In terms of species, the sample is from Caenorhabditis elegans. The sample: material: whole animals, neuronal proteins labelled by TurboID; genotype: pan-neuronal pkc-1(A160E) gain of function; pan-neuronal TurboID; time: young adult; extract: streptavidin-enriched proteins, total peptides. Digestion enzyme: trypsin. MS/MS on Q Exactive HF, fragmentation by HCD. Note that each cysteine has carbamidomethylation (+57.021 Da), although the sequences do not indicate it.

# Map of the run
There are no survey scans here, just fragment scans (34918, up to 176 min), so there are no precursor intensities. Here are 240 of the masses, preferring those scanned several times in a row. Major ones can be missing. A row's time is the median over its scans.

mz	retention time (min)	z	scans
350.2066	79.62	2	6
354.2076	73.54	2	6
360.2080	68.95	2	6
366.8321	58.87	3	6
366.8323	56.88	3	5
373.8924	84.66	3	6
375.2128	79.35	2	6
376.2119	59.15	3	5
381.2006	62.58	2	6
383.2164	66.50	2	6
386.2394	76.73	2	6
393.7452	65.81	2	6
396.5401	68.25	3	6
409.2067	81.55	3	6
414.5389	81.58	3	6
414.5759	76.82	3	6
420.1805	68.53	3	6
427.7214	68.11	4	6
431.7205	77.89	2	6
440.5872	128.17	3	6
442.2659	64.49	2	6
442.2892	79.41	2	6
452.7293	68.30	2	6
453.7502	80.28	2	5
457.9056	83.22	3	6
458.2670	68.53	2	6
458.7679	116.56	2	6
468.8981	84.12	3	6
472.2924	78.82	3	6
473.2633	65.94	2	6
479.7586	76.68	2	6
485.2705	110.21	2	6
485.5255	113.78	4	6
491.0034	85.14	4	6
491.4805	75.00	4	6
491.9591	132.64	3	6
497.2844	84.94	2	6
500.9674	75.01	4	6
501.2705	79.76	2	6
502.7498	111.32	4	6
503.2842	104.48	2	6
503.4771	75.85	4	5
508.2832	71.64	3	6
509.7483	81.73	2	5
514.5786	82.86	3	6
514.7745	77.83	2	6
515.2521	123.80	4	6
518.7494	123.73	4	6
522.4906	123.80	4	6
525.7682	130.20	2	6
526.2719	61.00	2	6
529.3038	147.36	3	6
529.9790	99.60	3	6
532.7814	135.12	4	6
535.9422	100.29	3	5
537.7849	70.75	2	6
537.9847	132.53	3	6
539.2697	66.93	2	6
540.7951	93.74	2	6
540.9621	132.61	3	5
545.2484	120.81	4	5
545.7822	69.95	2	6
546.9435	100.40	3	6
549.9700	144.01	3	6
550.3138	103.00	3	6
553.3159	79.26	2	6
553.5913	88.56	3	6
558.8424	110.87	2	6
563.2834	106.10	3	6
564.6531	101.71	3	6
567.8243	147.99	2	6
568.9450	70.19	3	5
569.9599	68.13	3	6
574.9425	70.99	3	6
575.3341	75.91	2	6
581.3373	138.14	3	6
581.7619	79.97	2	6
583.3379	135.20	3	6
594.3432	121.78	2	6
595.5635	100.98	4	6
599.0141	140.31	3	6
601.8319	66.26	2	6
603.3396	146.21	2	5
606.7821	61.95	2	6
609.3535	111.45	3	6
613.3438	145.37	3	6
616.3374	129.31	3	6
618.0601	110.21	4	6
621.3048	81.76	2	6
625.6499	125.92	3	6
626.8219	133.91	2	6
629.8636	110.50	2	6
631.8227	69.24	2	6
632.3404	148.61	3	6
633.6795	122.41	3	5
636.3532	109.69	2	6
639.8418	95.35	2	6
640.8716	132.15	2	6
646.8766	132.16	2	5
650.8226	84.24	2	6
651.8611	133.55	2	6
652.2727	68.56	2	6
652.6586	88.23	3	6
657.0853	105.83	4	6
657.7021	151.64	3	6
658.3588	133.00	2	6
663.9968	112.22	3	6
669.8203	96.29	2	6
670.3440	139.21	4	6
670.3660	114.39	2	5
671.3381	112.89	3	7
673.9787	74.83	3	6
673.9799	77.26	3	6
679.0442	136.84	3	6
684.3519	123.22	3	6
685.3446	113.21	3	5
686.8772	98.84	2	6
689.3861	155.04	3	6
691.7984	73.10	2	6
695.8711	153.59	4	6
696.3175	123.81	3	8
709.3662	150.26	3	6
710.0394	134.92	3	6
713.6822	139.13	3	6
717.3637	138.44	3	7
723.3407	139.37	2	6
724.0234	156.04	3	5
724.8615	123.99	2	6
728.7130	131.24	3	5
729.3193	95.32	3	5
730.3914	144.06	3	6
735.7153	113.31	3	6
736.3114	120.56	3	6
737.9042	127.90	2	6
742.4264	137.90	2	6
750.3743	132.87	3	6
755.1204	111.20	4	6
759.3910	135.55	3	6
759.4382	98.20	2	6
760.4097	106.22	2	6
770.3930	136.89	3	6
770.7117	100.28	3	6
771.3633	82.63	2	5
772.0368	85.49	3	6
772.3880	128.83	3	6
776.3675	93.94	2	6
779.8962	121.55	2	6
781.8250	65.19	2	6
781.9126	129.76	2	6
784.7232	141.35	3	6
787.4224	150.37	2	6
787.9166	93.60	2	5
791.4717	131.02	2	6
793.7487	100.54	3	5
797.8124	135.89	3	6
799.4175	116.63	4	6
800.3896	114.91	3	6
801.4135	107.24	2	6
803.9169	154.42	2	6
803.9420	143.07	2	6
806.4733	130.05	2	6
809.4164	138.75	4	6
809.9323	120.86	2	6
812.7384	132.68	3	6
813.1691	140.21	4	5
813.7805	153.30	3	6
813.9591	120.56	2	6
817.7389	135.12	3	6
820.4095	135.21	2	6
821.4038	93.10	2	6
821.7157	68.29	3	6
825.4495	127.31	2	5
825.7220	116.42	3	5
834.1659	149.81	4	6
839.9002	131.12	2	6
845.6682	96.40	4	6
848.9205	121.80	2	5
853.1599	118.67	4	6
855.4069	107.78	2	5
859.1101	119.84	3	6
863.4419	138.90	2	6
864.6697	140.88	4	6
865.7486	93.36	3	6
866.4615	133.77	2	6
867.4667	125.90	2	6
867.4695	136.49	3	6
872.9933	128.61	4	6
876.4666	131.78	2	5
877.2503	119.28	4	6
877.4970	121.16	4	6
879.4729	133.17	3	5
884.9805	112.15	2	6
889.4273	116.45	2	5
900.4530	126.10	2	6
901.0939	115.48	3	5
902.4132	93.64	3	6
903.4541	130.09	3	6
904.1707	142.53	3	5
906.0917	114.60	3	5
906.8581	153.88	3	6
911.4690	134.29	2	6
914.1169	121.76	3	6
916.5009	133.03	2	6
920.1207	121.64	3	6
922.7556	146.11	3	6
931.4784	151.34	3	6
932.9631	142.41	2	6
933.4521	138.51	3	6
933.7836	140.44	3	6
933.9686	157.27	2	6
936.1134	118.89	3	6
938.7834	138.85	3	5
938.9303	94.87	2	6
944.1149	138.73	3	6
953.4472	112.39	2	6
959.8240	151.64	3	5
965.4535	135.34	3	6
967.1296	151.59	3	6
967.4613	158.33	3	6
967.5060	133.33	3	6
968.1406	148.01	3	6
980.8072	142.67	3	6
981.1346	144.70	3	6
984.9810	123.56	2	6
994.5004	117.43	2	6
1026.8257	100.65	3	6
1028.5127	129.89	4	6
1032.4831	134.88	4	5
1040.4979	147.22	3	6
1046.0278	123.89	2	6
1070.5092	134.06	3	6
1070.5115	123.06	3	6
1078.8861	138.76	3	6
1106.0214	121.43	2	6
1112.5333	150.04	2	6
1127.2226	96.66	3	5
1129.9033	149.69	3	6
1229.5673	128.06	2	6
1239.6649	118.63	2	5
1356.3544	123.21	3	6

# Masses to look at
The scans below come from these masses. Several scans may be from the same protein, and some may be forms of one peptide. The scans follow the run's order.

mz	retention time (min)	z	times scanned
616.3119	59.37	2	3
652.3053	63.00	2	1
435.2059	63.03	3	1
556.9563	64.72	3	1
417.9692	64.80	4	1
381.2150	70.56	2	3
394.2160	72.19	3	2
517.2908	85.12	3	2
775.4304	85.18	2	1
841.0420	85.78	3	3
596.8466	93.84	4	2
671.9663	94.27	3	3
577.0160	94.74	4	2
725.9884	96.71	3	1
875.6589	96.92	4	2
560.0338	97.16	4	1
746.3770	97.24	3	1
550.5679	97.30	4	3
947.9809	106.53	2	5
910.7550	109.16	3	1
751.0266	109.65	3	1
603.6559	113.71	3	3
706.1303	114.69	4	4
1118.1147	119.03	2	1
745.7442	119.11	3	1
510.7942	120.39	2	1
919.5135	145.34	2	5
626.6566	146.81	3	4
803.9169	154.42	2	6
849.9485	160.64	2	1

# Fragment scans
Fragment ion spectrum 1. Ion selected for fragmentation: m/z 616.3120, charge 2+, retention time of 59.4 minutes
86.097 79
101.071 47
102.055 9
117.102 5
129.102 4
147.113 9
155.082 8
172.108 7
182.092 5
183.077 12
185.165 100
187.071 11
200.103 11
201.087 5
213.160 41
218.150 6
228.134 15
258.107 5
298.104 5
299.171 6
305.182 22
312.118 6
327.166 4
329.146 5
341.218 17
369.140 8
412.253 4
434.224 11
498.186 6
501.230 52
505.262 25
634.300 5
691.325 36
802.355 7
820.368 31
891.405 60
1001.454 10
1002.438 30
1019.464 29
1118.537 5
Peak labels: [(147.113, "y1+ +K"), (218.150, "y2+ +A"), (305.182, "y3+ +S"), (434.224, "y4+ +E"), (505.262, "y5+ +A"), (634.300, "y6+ +E"), (691.325, "y7+ +G"), (820.368, "y8+ +E"), (891.405, "y9+ +A"), (1019.464, "y10+ +Q"), (1118.537, "y11+ +V"), (213.160, "b2+ +IV"), (341.218, "b3+ +Q"), (412.253, "b4+ +A"), (129.102, "y1-H2O+"), (802.355, "y8-H2O+"), (1001.454, "y10-H2O+"), (1002.438, "y10-NH3+"), (501.230, "y10-H2O++"), (185.165, "a2+"), (172.108, "QA-CO internal"), (183.077, "AE-H2O internal"), (187.071, "EG internal"), (200.103, "QA internal"), (201.087, "AE internal"), (228.134, "VQ internal"), (258.107, "AEG internal"), (299.171, "VQA internal"), (329.146, "QAE internal"), (86.097, "imm L/I"), (101.071, "imm Q"), (102.055, "imm E")]
Candidate: IVQAEGEAESAK
Assignment confidence: high
Source protein: Mitochondrial prohibitin complex protein 2 (phb-2, P50093)

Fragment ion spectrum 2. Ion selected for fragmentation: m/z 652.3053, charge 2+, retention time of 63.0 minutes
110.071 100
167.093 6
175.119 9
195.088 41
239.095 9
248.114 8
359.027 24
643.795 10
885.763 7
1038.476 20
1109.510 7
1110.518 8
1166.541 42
Peak labels: [(175.119, "y1+ +R"), (1038.476, "y9+"), (1109.510, "y10+ +A"), (1166.541, "y11+ +G"), (195.088, "b2+ +HG"), (248.114, "b3-H2O+"), (167.093, "a2+"), (643.795, "precursor-NH3++"), (110.071, "imm H"), (1110.518, "y10+ isotope")]
Candidate: HGAGESAEQYVR
Assignment confidence: fairly high
Source protein: Cuticle collagen dpy-5 (dpy-5, P91285)

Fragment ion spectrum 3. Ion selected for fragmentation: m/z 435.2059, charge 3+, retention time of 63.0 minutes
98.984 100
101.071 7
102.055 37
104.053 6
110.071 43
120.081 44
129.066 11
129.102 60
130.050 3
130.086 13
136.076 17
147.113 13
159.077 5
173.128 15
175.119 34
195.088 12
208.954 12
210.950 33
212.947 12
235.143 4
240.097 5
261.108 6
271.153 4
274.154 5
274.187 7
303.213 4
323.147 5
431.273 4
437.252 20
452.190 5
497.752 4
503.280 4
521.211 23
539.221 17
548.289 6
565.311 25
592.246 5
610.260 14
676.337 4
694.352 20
Peak labels: [(175.119, "y1+ +R"), (274.187, "y2+ +V"), (437.252, "y3+ +Y"), (565.311, "y4+ +Q"), (694.352, "y5+ +E"), (195.088, "b2+ +HG"), (323.147, "b4+ +AG"), (452.190, "b5+ +E"), (539.221, "b6+ +S"), (610.260, "b7+ +A"), (548.289, "y4-NH3+"), (676.337, "y5-H2O+"), (521.211, "b6-H2O+"), (261.108, "b6-H2O++"), (592.246, "b7-H2O+"), (101.071, "imm Q"), (102.055, "imm E"), (110.071, "imm H"), (136.076, "imm Y")]
Candidate: HGAGESAEQYVR
Assignment confidence: high
Source protein: Cuticle collagen dpy-5 (dpy-5, P91285)

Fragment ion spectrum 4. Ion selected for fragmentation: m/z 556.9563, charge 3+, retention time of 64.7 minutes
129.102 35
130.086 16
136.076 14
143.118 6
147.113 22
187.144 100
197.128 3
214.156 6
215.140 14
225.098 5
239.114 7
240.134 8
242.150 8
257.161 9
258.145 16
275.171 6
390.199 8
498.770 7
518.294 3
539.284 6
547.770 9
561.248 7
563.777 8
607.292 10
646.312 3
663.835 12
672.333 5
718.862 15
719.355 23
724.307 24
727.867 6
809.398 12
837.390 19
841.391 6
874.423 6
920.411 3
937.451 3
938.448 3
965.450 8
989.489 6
Peak labels: [(147.113, "y1+ +K"), (390.199, "y3+ +NE"), (518.294, "y4+ +K"), (989.489, "y8+"), (563.777, "y9++ +H"), (607.292, "y10++ +S"), (663.835, "y11++ +L"), (727.867, "y12++ +Q"), (215.140, "b2+ +TL"), (129.102, "y1-H2O+"), (130.086, "y1-NH3+"), (258.145, "y2-H2O+"), (718.862, "y12-H2O++"), (719.355, "y12-NH3++"), (197.128, "b2-H2O+"), (187.144, "a2+"), (214.156, "LQ-CO internal"), (225.098, "SH internal"), (242.150, "LQ internal")]
Candidate: TLQLSHDENLKNEK
Assignment confidence: high
Source protein: Clathrin light chain (clic-1, P90961)

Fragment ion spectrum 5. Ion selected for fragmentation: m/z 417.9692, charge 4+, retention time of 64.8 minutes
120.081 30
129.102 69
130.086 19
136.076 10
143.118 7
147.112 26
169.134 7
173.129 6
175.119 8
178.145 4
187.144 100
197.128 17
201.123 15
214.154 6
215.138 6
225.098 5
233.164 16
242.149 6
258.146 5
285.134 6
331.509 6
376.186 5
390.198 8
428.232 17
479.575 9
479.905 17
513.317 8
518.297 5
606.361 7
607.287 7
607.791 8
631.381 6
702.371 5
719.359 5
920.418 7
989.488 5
The same neutral mass as scan 4, at another charge and at about the same time. Shared peaks include scan 4's b2+, y1+, y3+, y4+, y8+ and y10++.
Peak labels: [(147.112, "y1+ +K"), (390.198, "y3+ +NE"), (518.297, "y4+ +K"), (631.381, "y5+ +L"), (989.488, "y8+ +DEN"), (376.186, "y9+++ +H"), (607.287, "y10++ +S"), (215.138, "b2+ +TL"), (129.102, "y1-H2O+"), (130.086, "y1-NH3+"), (258.146, "y2-H2O+"), (719.359, "y12-NH3++"), (197.128, "b2-H2O+"), (187.144, "a2+"), (173.129, "LS-CO internal"), (201.123, "LS internal"), (214.154, "LQ-CO internal"), (225.098, "SH internal"), (242.149, "LQ internal"), (607.791, "y10++ isotope")]
Candidate: TLQLSHDENLKNEK
Assignment confidence: high
Source protein: Clathrin light chain (clic-1, P90961)

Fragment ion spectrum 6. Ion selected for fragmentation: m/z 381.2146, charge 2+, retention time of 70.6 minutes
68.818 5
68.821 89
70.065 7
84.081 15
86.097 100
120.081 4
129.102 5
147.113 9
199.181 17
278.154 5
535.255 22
Peak labels: [(147.113, "y1+ +K"), (278.154, "y2+ +M"), (535.255, "y5+ +GEA"), (129.102, "y1-H2O+"), (199.181, "a2+"), (84.081, "imm K-NH3"), (86.097, "imm L/I")]
Candidate: LLGEAMK
Assignment confidence: high
Source protein: Mitochondrial prohibitin complex protein 2 (phb-2, P50093)

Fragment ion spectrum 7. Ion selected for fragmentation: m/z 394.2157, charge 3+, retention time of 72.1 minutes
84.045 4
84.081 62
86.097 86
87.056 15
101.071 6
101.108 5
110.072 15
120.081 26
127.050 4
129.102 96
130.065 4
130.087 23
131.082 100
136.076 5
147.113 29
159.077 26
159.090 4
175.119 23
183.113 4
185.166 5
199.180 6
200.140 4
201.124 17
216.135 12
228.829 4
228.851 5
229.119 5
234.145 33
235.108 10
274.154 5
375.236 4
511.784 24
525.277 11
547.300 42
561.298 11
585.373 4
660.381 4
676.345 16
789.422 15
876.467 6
Peak labels: [(147.113, "y1+ +K"), (234.145, "y2+ +S"), (375.236, "y6++"), (511.784, "y9++ +SAD"), (547.300, "y10++ +A"), (159.077, "b2+ +SA"), (129.102, "y1-H2O+"), (130.087, "y1-NH3+"), (216.135, "y2-H2O+"), (131.082, "a2+"), (183.113, "LS-H2O internal"), (201.124, "LS internal"), (84.081, "imm K-NH3"), (86.097, "imm L/I"), (101.108, "imm K"), (120.081, "imm F")]
Candidate: SASADRFVLSK
Assignment confidence: high
Source protein: transketolase (tkt-1, O17759)

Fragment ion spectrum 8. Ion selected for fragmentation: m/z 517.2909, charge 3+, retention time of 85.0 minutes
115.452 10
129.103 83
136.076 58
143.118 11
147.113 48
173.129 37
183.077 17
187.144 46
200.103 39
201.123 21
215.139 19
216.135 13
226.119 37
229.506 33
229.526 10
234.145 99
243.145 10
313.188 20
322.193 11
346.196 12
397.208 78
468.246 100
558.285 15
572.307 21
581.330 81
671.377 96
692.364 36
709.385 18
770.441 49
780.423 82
Peak labels: [(147.113, "y1+ +K"), (234.145, "y2+ +S"), (397.208, "y3+ +Y"), (468.246, "y4+ +A"), (581.330, "y5+ +L"), (709.385, "y6+ +Q"), (780.423, "y7+ +A"), (215.139, "b2+ +IT"), (572.307, "b5+ +NKD"), (671.377, "b6+ +V"), (770.441, "b7+ +V"), (129.103, "y1-H2O+"), (216.135, "y2-H2O+"), (692.364, "y6-NH3+"), (346.196, "y6-H2O++"), (187.144, "a2+"), (200.103, "AQ internal"), (243.145, "NK internal"), (313.188, "AQL internal"), (136.076, "imm Y")]
Candidate: ITNKDVVAQLAYSK
Assignment confidence: high
Source protein: Large ribosomal subunit protein uL18 (rpl-5, P49405)

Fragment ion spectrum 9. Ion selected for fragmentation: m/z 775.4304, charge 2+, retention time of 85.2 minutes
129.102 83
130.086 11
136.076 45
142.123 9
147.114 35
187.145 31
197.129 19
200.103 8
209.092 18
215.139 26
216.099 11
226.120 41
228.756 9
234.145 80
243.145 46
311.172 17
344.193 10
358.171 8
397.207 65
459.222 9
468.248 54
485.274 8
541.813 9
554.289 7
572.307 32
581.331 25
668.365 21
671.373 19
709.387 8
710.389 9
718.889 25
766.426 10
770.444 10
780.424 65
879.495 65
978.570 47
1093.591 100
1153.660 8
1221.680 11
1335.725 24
Same neutral mass as scan 8, at another charge and at about the same time. The peaks in common include scan 8's b7+, y1+, y2+, y3+, y4+, y5+, y6+ and y7+.
Peak labels: [(147.114, "y1+ +K"), (234.145, "y2+ +S"), (397.207, "y3+ +Y"), (468.248, "y4+ +A"), (581.331, "y5+ +L"), (709.387, "y6+ +Q"), (780.424, "y7+ +A"), (879.495, "y8+ +V"), (978.570, "y9+ +V"), (1093.591, "y10+ +D"), (1221.680, "y11+ +K"), (1335.725, "y12+ +N"), (668.365, "y12++"), (718.889, "y13++ +T"), (215.139, "b2+ +IT"), (572.307, "b5+ +NKD"), (671.373, "b6+ +V"), (770.444, "b7+ +V"), (485.274, "b9++ +AQ"), (541.813, "b10++ +L"), (1153.660, "b11+ +A"), (129.102, "y1-H2O+"), (130.086, "y1-NH3+"), (710.389, "y13-NH3++"), (197.129, "b2-H2O+"), (311.172, "b3-H2O+"), (554.289, "b5-H2O+"), (187.145, "a2+"), (766.426, "precursor-H2O++"), (200.103, "AQ internal"), (216.099, "TN internal"), (243.145, "NK internal"), (344.193, "TNK internal"), (358.171, "NKD internal"), (459.222, "TNKD internal"), (136.076, "imm Y")]
Candidate: ITNKDVVAQLAYSK
Assignment confidence: high
Source protein: Large ribosomal subunit protein uL18 (rpl-5, P49405)

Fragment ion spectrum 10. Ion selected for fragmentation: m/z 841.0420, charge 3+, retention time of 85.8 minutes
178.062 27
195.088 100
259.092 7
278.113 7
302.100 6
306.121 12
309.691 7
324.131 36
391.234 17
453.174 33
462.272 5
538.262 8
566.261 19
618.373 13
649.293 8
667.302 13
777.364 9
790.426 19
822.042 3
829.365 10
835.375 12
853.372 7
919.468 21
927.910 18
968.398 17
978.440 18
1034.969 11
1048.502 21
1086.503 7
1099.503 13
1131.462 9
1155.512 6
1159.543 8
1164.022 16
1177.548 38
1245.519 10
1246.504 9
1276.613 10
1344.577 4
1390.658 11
Peak labels: [(391.234, "y3+ +PFK"), (462.272, "y4+ +A"), (618.373, "y5+ +R"), (309.691, "y5++"), (790.426, "y7+ +GD"), (919.468, "y8+ +E"), (1048.502, "y9+ +E"), (1177.548, "y10+ +E"), (1276.613, "y11+ +V"), (1390.658, "y12+ +N"), (777.364, "y13++ +Y"), (927.910, "y16++ +GED"), (978.440, "y17++ +T"), (1034.969, "y18++ +L"), (1099.503, "y19++ +E"), (1164.022, "y20++ +E"), (822.042, "y21+++ +H"), (195.088, "b2+ +GH"), (324.131, "b3+ +E"), (453.174, "b4+ +E"), (566.261, "b5+ +L"), (667.302, "b6+ +T"), (853.372, "b8+ +GE"), (968.398, "b9+ +D"), (1131.462, "b10+ +Y"), (1245.519, "b11+ +N"), (1344.577, "b12+ +V"), (1159.543, "y10-H2O+"), (1155.512, "y20-NH3++"), (306.121, "b3-H2O+"), (649.293, "b6-H2O+"), (538.262, "a5+"), (835.375, "precursor-NH3+++"), (259.092, "EE internal"), (278.113, "YN internal"), (302.100, "GED internal")]
Candidate: GHEELTGEDYNVEEEGDRAPFK
Assignment confidence: high
Source protein: Large ribosomal subunit protein uL18 (rpl-5, P49405)

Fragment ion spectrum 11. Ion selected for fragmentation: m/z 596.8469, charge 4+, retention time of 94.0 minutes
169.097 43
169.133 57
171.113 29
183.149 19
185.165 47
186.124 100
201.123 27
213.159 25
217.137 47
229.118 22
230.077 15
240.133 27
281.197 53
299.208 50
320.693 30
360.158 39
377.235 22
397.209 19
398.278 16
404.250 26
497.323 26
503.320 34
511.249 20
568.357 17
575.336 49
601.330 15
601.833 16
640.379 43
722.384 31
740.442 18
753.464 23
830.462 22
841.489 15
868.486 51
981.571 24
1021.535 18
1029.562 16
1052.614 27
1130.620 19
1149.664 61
Peak labels: [(404.250, "y4+"), (503.320, "y5+ +V"), (640.379, "y6+ +H"), (320.693, "y6++"), (753.464, "y7+ +L"), (377.235, "y7++"), (868.486, "y8+ +D"), (981.571, "y9+ +I"), (1052.614, "y10+ +A"), (1149.664, "y11+ +P"), (575.336, "y11++"), (830.462, "y16++"), (186.124, "b2+ +GK"), (299.208, "b3+ +L"), (398.278, "b4+ +V"), (169.097, "b2-NH3+"), (281.197, "b3-H2O+"), (171.113, "VA internal"), (185.165, "LV-CO internal"), (201.123, "SI internal"), (213.159, "LV internal"), (229.118, "ID internal"), (230.077, "ND internal"), (240.133, "APA internal"), (397.209, "PAID internal"), (511.249, "PINDA internal")]
Candidate: GKLVAQKPINDAPAIDLHVGSIK
Assignment confidence: high
Source protein: transketolase (tkt-1, O17759)

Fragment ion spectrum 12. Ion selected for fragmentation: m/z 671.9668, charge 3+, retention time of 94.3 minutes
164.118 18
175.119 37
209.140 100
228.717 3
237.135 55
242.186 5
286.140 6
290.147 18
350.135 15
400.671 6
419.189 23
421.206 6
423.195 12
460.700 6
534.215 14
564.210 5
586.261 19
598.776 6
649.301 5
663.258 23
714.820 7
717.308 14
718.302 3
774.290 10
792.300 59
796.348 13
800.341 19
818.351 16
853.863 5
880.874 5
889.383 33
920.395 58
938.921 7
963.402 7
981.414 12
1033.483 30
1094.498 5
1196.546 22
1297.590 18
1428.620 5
Peak labels: [(175.119, "y1+ +R"), (290.147, "y2+ +D"), (419.189, "y3+ +E"), (534.215, "y4+ +D"), (663.258, "y5+ +E"), (792.300, "y6+ +E"), (920.395, "y7+ +K"), (460.700, "y7++"), (1033.483, "y8+ +L"), (1196.546, "y9+ +Y"), (598.776, "y9++"), (1297.590, "y10+ +T"), (649.301, "y10++"), (1428.620, "y11+ +M"), (714.820, "y11++"), (796.348, "y12++ +Y"), (853.863, "y13++ +D"), (889.383, "y14++ +A"), (938.921, "y15++ +V"), (237.135, "b2+ +HV"), (423.195, "b4+ +AD"), (586.261, "b5+ +Y"), (717.308, "b6+ +M"), (818.351, "b7+ +T"), (981.414, "b8+ +Y"), (1094.498, "b9+ +L"), (774.290, "y6-H2O+"), (880.874, "y14-NH3++"), (800.341, "b7-H2O+"), (400.671, "b7-H2O++"), (963.402, "b8-H2O+"), (209.140, "a2+"), (242.186, "LK internal"), (286.140, "VAD internal"), (350.135, "ADY internal")]
Candidate: HVADYMTYLKEEDEDR
Assignment confidence: high
Source protein: Large ribosomal subunit protein uL18 (rpl-5, P49405)

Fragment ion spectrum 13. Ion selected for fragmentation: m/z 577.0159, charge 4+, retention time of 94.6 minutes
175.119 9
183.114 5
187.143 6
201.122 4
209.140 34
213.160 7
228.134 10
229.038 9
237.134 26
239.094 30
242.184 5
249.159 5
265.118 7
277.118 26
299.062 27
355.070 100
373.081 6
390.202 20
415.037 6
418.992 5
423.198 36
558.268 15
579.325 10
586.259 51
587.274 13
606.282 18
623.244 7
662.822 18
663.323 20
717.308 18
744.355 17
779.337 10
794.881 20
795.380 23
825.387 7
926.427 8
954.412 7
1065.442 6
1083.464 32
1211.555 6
Compared with scan 12, the neutral mass is about 291.16 Da heavier. Shared peaks include that scan's b2+, b4+, b5+ and b6+. Moved by the same mass, divided by the ion's charge: scan 12's y4+ to 825.387 (y6+ here), y5+ to 954.412 (y7+ here), y6+ to 1083.464 (y8+ here), y7+ to 1211.555 (y9+ here), y7++ to 606.282 (y9++ here).
Peak labels: [(825.387, "y6+"), (954.412, "y7+ +E"), (1083.464, "y8+ +E"), (1211.555, "y9+ +K"), (606.282, "y9++"), (662.822, "y10++ +L"), (744.355, "y11++ +Y"), (794.881, "y12++ +T"), (237.134, "b2+ +HV"), (423.198, "b4+ +AD"), (586.259, "b5+ +Y"), (717.308, "b6+ +M"), (1065.442, "y8-H2O+"), (209.140, "a2+"), (558.268, "a5+"), (265.118, "TY internal"), (663.323, "y10++ isotope"), (795.380, "y12++ isotope")]
Candidate: HVADYMTYLKEEDEDRYK
Assignment confidence: high
Source protein: Large ribosomal subunit protein uL18 (rpl-5, P49405)

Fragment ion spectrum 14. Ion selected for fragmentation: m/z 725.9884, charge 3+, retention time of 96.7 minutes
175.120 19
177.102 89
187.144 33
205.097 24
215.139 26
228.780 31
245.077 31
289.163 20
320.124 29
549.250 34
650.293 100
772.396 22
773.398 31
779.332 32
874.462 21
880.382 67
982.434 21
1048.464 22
Peak labels: [(175.120, "y1+ +R"), (289.163, "y2+ +N"), (549.250, "y4+ +ME"), (650.293, "y5+ +T"), (779.332, "y6+ +E"), (880.382, "y7+ +T"), (205.097, "b2+ +GF"), (320.124, "b3+ +D"), (1048.464, "b10+"), (177.102, "a2+"), (245.077, "DE internal")]
Candidate: GFDELGGKDEFTTETMENR
Assignment confidence: high
Source protein: Thioredoxin domain-containing protein 9 (txdc-9, Q11183)

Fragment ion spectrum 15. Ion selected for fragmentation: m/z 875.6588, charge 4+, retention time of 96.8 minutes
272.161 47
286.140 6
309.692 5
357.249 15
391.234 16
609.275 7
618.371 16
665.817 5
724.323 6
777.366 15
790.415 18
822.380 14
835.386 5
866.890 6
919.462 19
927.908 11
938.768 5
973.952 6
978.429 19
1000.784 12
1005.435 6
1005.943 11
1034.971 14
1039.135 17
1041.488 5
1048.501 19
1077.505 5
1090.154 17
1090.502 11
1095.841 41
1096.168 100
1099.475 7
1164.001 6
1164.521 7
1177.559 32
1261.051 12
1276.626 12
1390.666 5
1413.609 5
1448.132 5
Relative to scan 10, the neutral mass is about 978.50 Da heavier. Shared peaks include that scan's y10+, y11+, y12+, y13++, y16++, y17++, y18++ and y20++.
Peak labels: [(391.234, "y3+ +PFK"), (618.371, "y5+ +RA"), (309.692, "y5++"), (790.415, "y7+ +GD"), (919.462, "y8+ +E"), (1048.501, "y9+ +E"), (1177.559, "y10+ +E"), (1276.626, "y11+ +V"), (1390.666, "y12+ +N"), (777.366, "y13++ +Y"), (927.908, "y16++ +GED"), (978.429, "y17++ +T"), (1034.971, "y18++ +L"), (1164.001, "y20++ +EE"), (1261.051, "y22++ +GH"), (1000.784, "y26+++"), (1039.135, "y27+++ +D"), (1095.841, "y29+++ +GL"), (272.161, "b3+ +TIG"), (973.952, "b18++"), (1090.502, "y19-H2O++"), (1448.132, "y25-H2O++"), (286.140, "GLD internal"), (1096.168, "y29+++ isotope")]
Candidate: TIGLDSTYKGHEELTGEDYNVEEEGDRAPFK
Assignment confidence: high
Source protein: Large ribosomal subunit protein uL18 (rpl-5, P49405)

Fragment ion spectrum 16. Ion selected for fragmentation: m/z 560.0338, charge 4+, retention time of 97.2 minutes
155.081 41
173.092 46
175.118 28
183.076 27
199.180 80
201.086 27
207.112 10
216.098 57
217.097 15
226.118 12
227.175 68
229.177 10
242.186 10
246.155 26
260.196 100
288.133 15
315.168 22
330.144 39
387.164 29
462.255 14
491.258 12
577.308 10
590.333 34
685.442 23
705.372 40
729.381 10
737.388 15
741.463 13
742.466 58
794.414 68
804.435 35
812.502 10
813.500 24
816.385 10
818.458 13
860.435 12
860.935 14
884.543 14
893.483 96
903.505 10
Peak labels: [(260.196, "y2+ +LK"), (462.255, "y4+ +SD"), (705.372, "y6+ +DK"), (818.458, "y7+ +I"), (860.435, "y15++"), (201.086, "b2+ +EA"), (242.186, "y2-H2O+"), (183.076, "b2-H2O+"), (330.144, "b3-H2O+"), (387.164, "b4-H2O+"), (173.092, "a2+"), (860.935, "y15++ isotope")]
Candidate: EAFGIMDQNKDGIIDKSDLK
Assignment confidence: fairly high
Source protein: Myosin regulatory light chain 1 (mlc-1, P19625) (or a close relative)

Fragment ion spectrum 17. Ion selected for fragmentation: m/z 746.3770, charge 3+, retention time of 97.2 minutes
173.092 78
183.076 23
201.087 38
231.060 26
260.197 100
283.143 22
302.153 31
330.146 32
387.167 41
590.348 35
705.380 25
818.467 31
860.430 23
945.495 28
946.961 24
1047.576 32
The same neutral mass as scan 16, in a different charge state and at about the same time. Recurring here: that scan's b2+, y2+, y6+, y7+ and y15++.
Peak labels: [(260.197, "y2+ +LK"), (590.348, "y5+ +KSD"), (705.380, "y6+ +D"), (818.467, "y7+ +I"), (860.430, "y15++"), (945.495, "y17++ +GI"), (201.087, "b2+ +EA"), (183.076, "b2-H2O+"), (330.146, "b3-H2O+"), (387.167, "b4-H2O+"), (173.092, "a2+"), (302.153, "GIM internal")]
Candidate: EAFGIMDQNKDGIIDKSDLK
Assignment confidence: fairly high
Source protein: Myosin regulatory light chain 1 (mlc-1, P19625) (or a close relative)

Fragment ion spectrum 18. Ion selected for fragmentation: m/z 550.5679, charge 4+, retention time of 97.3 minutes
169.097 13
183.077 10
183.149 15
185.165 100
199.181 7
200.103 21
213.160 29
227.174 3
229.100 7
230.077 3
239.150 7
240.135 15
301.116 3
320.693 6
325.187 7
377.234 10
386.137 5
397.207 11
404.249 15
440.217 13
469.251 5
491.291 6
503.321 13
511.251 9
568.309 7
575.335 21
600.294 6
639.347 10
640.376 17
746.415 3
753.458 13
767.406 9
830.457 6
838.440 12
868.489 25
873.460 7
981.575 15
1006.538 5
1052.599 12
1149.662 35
Against scan 11, this peptide measures about 185.12 Da lighter. Shared peaks include scan 11's y7+, y7++, y8+, y9+, y10+, y11+, y11++ and y16++. Moved by the same mass: scan 11's b4+ to 213.160 (b2+ here).
Peak labels: [(404.249, "y4+"), (503.321, "y5+ +V"), (640.376, "y6+ +H"), (320.693, "y6++"), (753.458, "y7+ +L"), (377.234, "y7++"), (868.489, "y8+ +D"), (981.575, "y9+ +I"), (491.291, "y9++"), (1052.599, "y10+ +A"), (1149.662, "y11+ +P"), (575.335, "y11++"), (830.457, "y16++"), (213.160, "b2+ +LV"), (185.165, "a2+"), (169.097, "AP internal"), (200.103, "AQ internal"), (230.077, "ND internal"), (240.135, "APA internal"), (301.116, "NDA internal"), (325.187, "PIN internal"), (397.207, "PAID internal"), (440.217, "PIND internal"), (511.251, "PINDA internal")]
Candidate: LVAQKPINDAPAIDLHVGSIK
Assignment confidence: high
Source protein: transketolase (tkt-1, O17759)

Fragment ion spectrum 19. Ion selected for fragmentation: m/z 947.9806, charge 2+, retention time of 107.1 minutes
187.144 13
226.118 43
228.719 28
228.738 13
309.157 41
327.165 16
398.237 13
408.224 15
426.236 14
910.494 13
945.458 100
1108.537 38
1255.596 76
Peak labels: [(945.458, "y9+"), (1108.537, "y10+ +Y"), (1255.596, "y11+ +F"), (187.144, "a2+"), (226.118, "PGA internal"), (327.165, "PGAT internal"), (426.236, "PGATV internal")]
Candidate: TIPGATVFYPTDAVSAER
Assignment confidence: low
Source protein: transketolase (tkt-1, O17759), if the peptide is right

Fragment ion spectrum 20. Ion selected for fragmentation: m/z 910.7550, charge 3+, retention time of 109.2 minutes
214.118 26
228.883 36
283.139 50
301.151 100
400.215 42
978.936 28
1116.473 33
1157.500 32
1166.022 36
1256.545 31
Peak labels: [(1157.500, "y10+"), (1256.545, "y11+ +V"), (978.936, "y19++"), (1116.473, "y22++ +SGM"), (1166.022, "y23++ +V"), (214.118, "b2+ +VN"), (301.151, "b3+ +S"), (400.215, "b4+ +V"), (283.139, "b3-H2O+")]
Candidate: VNSVVSGMIEGDGTGAVWDHASGEEAR
Assignment confidence: fairly high
Source protein: DeHydrogenases, Short chain (CELE_R119.3, O61709)

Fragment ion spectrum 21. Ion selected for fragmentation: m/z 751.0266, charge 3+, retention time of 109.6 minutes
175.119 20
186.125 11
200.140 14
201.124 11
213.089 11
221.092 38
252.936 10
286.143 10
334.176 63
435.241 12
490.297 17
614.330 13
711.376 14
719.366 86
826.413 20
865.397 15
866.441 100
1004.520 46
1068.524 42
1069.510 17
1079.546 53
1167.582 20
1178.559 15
Peak labels: [(175.119, "y1+ +R"), (490.297, "y4+ +TTI"), (719.366, "y6+ +ND"), (866.441, "y7+ +F"), (1079.546, "y9+ +NV"), (186.125, "y3-H2O++"), (213.089, "b2-H2O+")]
Candidate: ETFEHELNTANVFNDTTIR
Assignment confidence: fairly high
Source protein: VWFA domain-containing protein (vwa-8, Q19346)

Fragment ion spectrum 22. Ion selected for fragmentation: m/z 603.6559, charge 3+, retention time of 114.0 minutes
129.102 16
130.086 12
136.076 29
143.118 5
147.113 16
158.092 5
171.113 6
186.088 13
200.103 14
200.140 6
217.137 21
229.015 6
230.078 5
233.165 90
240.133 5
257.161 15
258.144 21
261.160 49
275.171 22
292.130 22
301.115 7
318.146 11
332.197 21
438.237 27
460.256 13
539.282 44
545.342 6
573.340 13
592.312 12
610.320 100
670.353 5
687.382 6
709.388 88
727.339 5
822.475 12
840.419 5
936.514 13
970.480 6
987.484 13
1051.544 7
Peak labels: [(147.113, "y1+ +K"), (275.171, "y2+ +Q"), (438.237, "y3+ +Y"), (539.282, "y4+ +T"), (610.320, "y5+ +A"), (709.388, "y6+ +V"), (822.475, "y7+ +L"), (936.514, "y8+ +N"), (1051.544, "y9+ +D"), (261.160, "b2+ +FL"), (332.197, "b3+ +A"), (460.256, "b5+ +AG"), (573.340, "b6+ +L"), (687.382, "b7+ +N"), (987.484, "b10+ +ADN"), (129.102, "y1-H2O+"), (130.086, "y1-NH3+"), (257.161, "y2-H2O+"), (258.144, "y2-NH3+"), (592.312, "y5-H2O+"), (670.353, "b7-NH3+"), (233.165, "a2+"), (545.342, "a6+"), (143.118, "GL-CO internal"), (158.092, "NA-CO internal"), (171.113, "GL internal"), (186.088, "NA internal"), (200.103, "AAG internal"), (230.078, "DN internal"), (292.130, "YQ internal"), (301.115, "NAD internal"), (136.076, "imm Y")]
Candidate: FLAAGLNADNLVATYQK
Assignment confidence: high
Source protein: Large ribosomal subunit protein uL18 (rpl-5, P49405)

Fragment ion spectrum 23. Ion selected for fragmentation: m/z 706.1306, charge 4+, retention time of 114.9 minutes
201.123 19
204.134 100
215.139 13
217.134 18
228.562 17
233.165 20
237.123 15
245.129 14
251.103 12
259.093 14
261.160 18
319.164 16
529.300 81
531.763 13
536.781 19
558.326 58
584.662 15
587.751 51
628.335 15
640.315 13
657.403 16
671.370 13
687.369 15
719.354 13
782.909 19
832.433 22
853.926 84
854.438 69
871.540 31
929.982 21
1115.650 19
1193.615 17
Peak labels: [(204.134, "y2+ +GK"), (319.164, "y3+ +D"), (529.300, "y5+ +PL"), (657.403, "y6+ +K"), (871.540, "y8+ +TI"), (1115.650, "y10+ +PF"), (558.326, "y10++"), (584.662, "y16+++"), (853.926, "b16++"), (201.123, "TV internal"), (215.139, "TI internal"), (217.134, "PF-CO internal"), (245.129, "PF internal"), (259.093, "EE internal")]
Candidate: AAEELEKEGIHATVIDPFTIKPLDGK
Assignment confidence: fairly high
Source protein: transketolase (tkt-1, O17759)

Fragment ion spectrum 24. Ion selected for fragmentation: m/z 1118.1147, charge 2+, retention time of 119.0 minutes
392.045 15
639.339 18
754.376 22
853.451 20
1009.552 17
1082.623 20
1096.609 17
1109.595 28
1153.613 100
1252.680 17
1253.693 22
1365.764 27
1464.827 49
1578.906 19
Peak labels: [(639.339, "y5+"), (853.451, "y7+ +TL"), (1009.552, "y9+ +GV"), (1096.609, "y10+ +S"), (1153.613, "y11+ +G"), (1252.680, "y12+ +V"), (1365.764, "y13+ +L"), (1464.827, "y14+ +V"), (1082.623, "b10+"), (754.376, "b7-NH3+"), (1578.906, "b16-H2O+"), (1109.595, "precursor-NH3++"), (1253.693, "y12+ isotope")]
Candidate: QSAQDKIVLVGSGVTLYESLK
Assignment confidence: fairly high
Source protein: transketolase (tkt-1, O17759)

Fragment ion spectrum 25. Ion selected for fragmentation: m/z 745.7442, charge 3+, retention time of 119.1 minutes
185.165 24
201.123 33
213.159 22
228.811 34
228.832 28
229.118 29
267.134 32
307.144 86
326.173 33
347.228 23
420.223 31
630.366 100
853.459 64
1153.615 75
Peak labels: [(347.228, "y3+ +SLK"), (853.459, "y7+"), (1153.615, "y11+")]
Candidate: QSAQDKIVLVGSGVTLYESLK
Assignment confidence: low
Source protein: transketolase (tkt-1, O17759), if the peptide is right

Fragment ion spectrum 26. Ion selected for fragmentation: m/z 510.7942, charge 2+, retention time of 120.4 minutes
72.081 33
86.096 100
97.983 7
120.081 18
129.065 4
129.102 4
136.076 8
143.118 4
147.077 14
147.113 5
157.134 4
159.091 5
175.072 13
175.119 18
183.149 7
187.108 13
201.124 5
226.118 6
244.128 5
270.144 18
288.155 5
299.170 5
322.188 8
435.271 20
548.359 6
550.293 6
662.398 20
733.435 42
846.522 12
Peak labels: [(175.119, "y1+ +R"), (322.188, "y2+ +F"), (435.271, "y3+ +I"), (548.359, "y4+ +L"), (662.398, "y5+ +N"), (733.435, "y6+ +A"), (846.522, "y7+ +L"), (175.072, "b2+ +SS"), (288.155, "b3+ +L"), (270.144, "b3-H2O+"), (147.077, "a2+"), (201.124, "SL internal"), (299.170, "LAN internal"), (86.096, "imm L/I"), (120.081, "imm F")]
Candidate: SSLANLIFR
Assignment confidence: high
Source protein: Multidrug resistance-associated protein 5 (mrp-5, G5EE72)

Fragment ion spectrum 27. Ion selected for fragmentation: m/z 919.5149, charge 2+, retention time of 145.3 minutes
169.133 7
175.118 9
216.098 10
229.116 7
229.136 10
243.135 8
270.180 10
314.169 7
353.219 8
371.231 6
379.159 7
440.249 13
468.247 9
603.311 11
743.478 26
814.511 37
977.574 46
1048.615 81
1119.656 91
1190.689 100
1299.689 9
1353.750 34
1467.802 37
Peak labels: [(175.118, "y1+ +R"), (743.478, "y7+"), (814.511, "y8+ +A"), (977.574, "y9+ +Y"), (1048.615, "y10+ +A"), (1119.656, "y11+ +A"), (1190.689, "y12+ +A"), (1353.750, "y13+ +Y"), (1467.802, "y14+ +N"), (270.180, "b3+ +VGL"), (371.231, "b4+ +T"), (353.219, "b4-H2O+"), (468.247, "b5-NH3+"), (216.098, "TN internal"), (379.159, "TNY internal")]
Candidate: VGLTNYAAAYATGLLLAR
Assignment confidence: high
Source protein: Large ribosomal subunit protein uL18 (rpl-5, P49405)

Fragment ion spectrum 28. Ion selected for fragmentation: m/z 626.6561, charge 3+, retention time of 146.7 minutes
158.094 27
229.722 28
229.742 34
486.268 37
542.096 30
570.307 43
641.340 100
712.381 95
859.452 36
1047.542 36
Peak labels: [(570.307, "y4+"), (641.340, "y5+ +A"), (712.381, "y6+ +A"), (859.452, "y7+ +F"), (1047.542, "y9+ +ST"), (486.268, "b4+"), (158.094, "y1-NH3+")]
Candidate: DRTIPFTSTFAAFFTR
Assignment confidence: fairly high
Source protein: transketolase (tkt-1, O17759)

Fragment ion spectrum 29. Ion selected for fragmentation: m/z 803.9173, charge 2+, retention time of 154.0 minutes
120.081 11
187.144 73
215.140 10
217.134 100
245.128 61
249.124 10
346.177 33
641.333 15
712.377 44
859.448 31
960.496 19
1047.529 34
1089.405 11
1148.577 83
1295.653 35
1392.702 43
Against scan 28, this peptide measures about 271.13 Da lighter. The peaks in common include that scan's y6+, y7+ and y9+. Moved by the same mass: that scan's b4+ to 215.140 (b2+ here).
Peak labels: [(712.377, "y6+"), (859.448, "y7+ +F"), (960.496, "y8+ +T"), (1047.529, "y9+ +S"), (1148.577, "y10+ +T"), (1295.653, "y11+ +F"), (1392.702, "y12+ +P"), (215.140, "b2+ +TI"), (187.144, "a2+"), (217.134, "PF-CO internal"), (245.128, "PF internal"), (249.124, "FT internal"), (346.177, "PFT internal"), (120.081, "imm F")]
Candidate: TIPFTSTFAAFFTR
Assignment confidence: high
Source protein: transketolase (tkt-1, O17759)

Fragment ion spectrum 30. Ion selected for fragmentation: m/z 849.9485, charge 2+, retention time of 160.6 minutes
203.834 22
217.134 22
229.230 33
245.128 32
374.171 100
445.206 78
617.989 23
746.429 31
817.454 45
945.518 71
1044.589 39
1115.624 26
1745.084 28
Peak labels: [(746.429, "y6+"), (817.454, "y7+ +A"), (945.518, "y8+ +Q"), (1044.589, "y9+ +V"), (1115.624, "y10+ +A"), (374.171, "PFE internal"), (445.206, "PFEA internal")]
Candidate: [Gln->pyro-Glu]-QVPFEAVQAMDVILR
Assignment confidence: fairly high
Source protein: Protein argonaute-1 (alg-1, G5EES3)

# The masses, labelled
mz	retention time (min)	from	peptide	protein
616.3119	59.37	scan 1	IVQAEGEAESAK	phb-2
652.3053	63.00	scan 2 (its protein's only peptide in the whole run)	HGAGESAEQYVR	dpy-5 (rests on one peptide)
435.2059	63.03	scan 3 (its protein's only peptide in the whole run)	HGAGESAEQYVR	dpy-5 (rests on one peptide)
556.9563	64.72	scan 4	TLQLSHDENLKNEK	clic-1
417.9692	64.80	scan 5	TLQLSHDENLKNEK	clic-1
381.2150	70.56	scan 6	LLGEAMK	phb-2
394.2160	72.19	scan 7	SASADRFVLSK	tkt-1
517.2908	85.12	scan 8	ITNKDVVAQLAYSK	rpl-5
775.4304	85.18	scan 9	ITNKDVVAQLAYSK	rpl-5
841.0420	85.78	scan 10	GHEELTGEDYNVEEEGDRAPFK	rpl-5
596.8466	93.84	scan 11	GKLVAQKPINDAPAIDLHVGSIK	tkt-1
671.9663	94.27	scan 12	HVADYMTYLKEEDEDR	rpl-5
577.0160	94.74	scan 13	HVADYMTYLKEEDEDRYK	rpl-5
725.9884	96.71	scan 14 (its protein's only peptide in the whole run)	GFDELGGKDEFTTETMENR	txdc-9 (rests on one peptide)
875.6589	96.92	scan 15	TIGLDSTYKGHEELTGEDYNVEEEGDRAPFK	rpl-5
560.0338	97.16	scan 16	EAFGIMDQNKDGIIDKSDLK	mlc-1 (or a close relative)
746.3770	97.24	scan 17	EAFGIMDQNKDGIIDKSDLK	mlc-1 (or a close relative)
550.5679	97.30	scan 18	LVAQKPINDAPAIDLHVGSIK	tkt-1
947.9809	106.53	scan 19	TIPGATVFYPTDAVSAER (uncertain)	tkt-1, if the peptide is right
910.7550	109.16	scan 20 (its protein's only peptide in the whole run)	VNSVVSGMIEGDGTGAVWDHASGEEAR	DeHydrogenases, Short chain (O61709) (rests on one peptide)
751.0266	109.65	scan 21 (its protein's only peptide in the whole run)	ETFEHELNTANVFNDTTIR	vwa-8 (rests on one peptide)
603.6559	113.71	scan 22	FLAAGLNADNLVATYQK	rpl-5
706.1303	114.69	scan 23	AAEELEKEGIHATVIDPFTIKPLDGK	tkt-1
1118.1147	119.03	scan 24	QSAQDKIVLVGSGVTLYESLK	tkt-1
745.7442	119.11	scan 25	QSAQDKIVLVGSGVTLYESLK (uncertain)	tkt-1, if the peptide is right
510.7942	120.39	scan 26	SSLANLIFR	mrp-5
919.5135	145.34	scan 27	VGLTNYAAAYATGLLLAR	rpl-5
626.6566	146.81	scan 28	DRTIPFTSTFAAFFTR	tkt-1
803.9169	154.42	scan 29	TIPFTSTFAAFFTR	tkt-1
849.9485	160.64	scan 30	[Gln->pyro-Glu]-QVPFEAVQAMDVILR	alg-1

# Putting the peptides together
- Scans 1 and 6: 2 peptides of Mitochondrial prohibitin complex protein 2 (phb-2, P50093). These scans cover residues 224-242 of its 294 residues.
- Scans 7, 11, 18, 23, 24, 28 and 29: 7 peptides of transketolase (tkt-1, O17759). These scans cover residues 61-71, 279-301, 378-393 and 495-541 of its 618 residues. Scans 19 and 25 may belong here too.
- Scans 8, 9, 10, 12, 13, 15, 22 and 27: 7 peptides of Large ribosomal subunit protein uL18 (rpl-5, P49405). These scans cover residues 55-68, 90-107, 112-142, 202-219 and 225-241 of its 293 residues.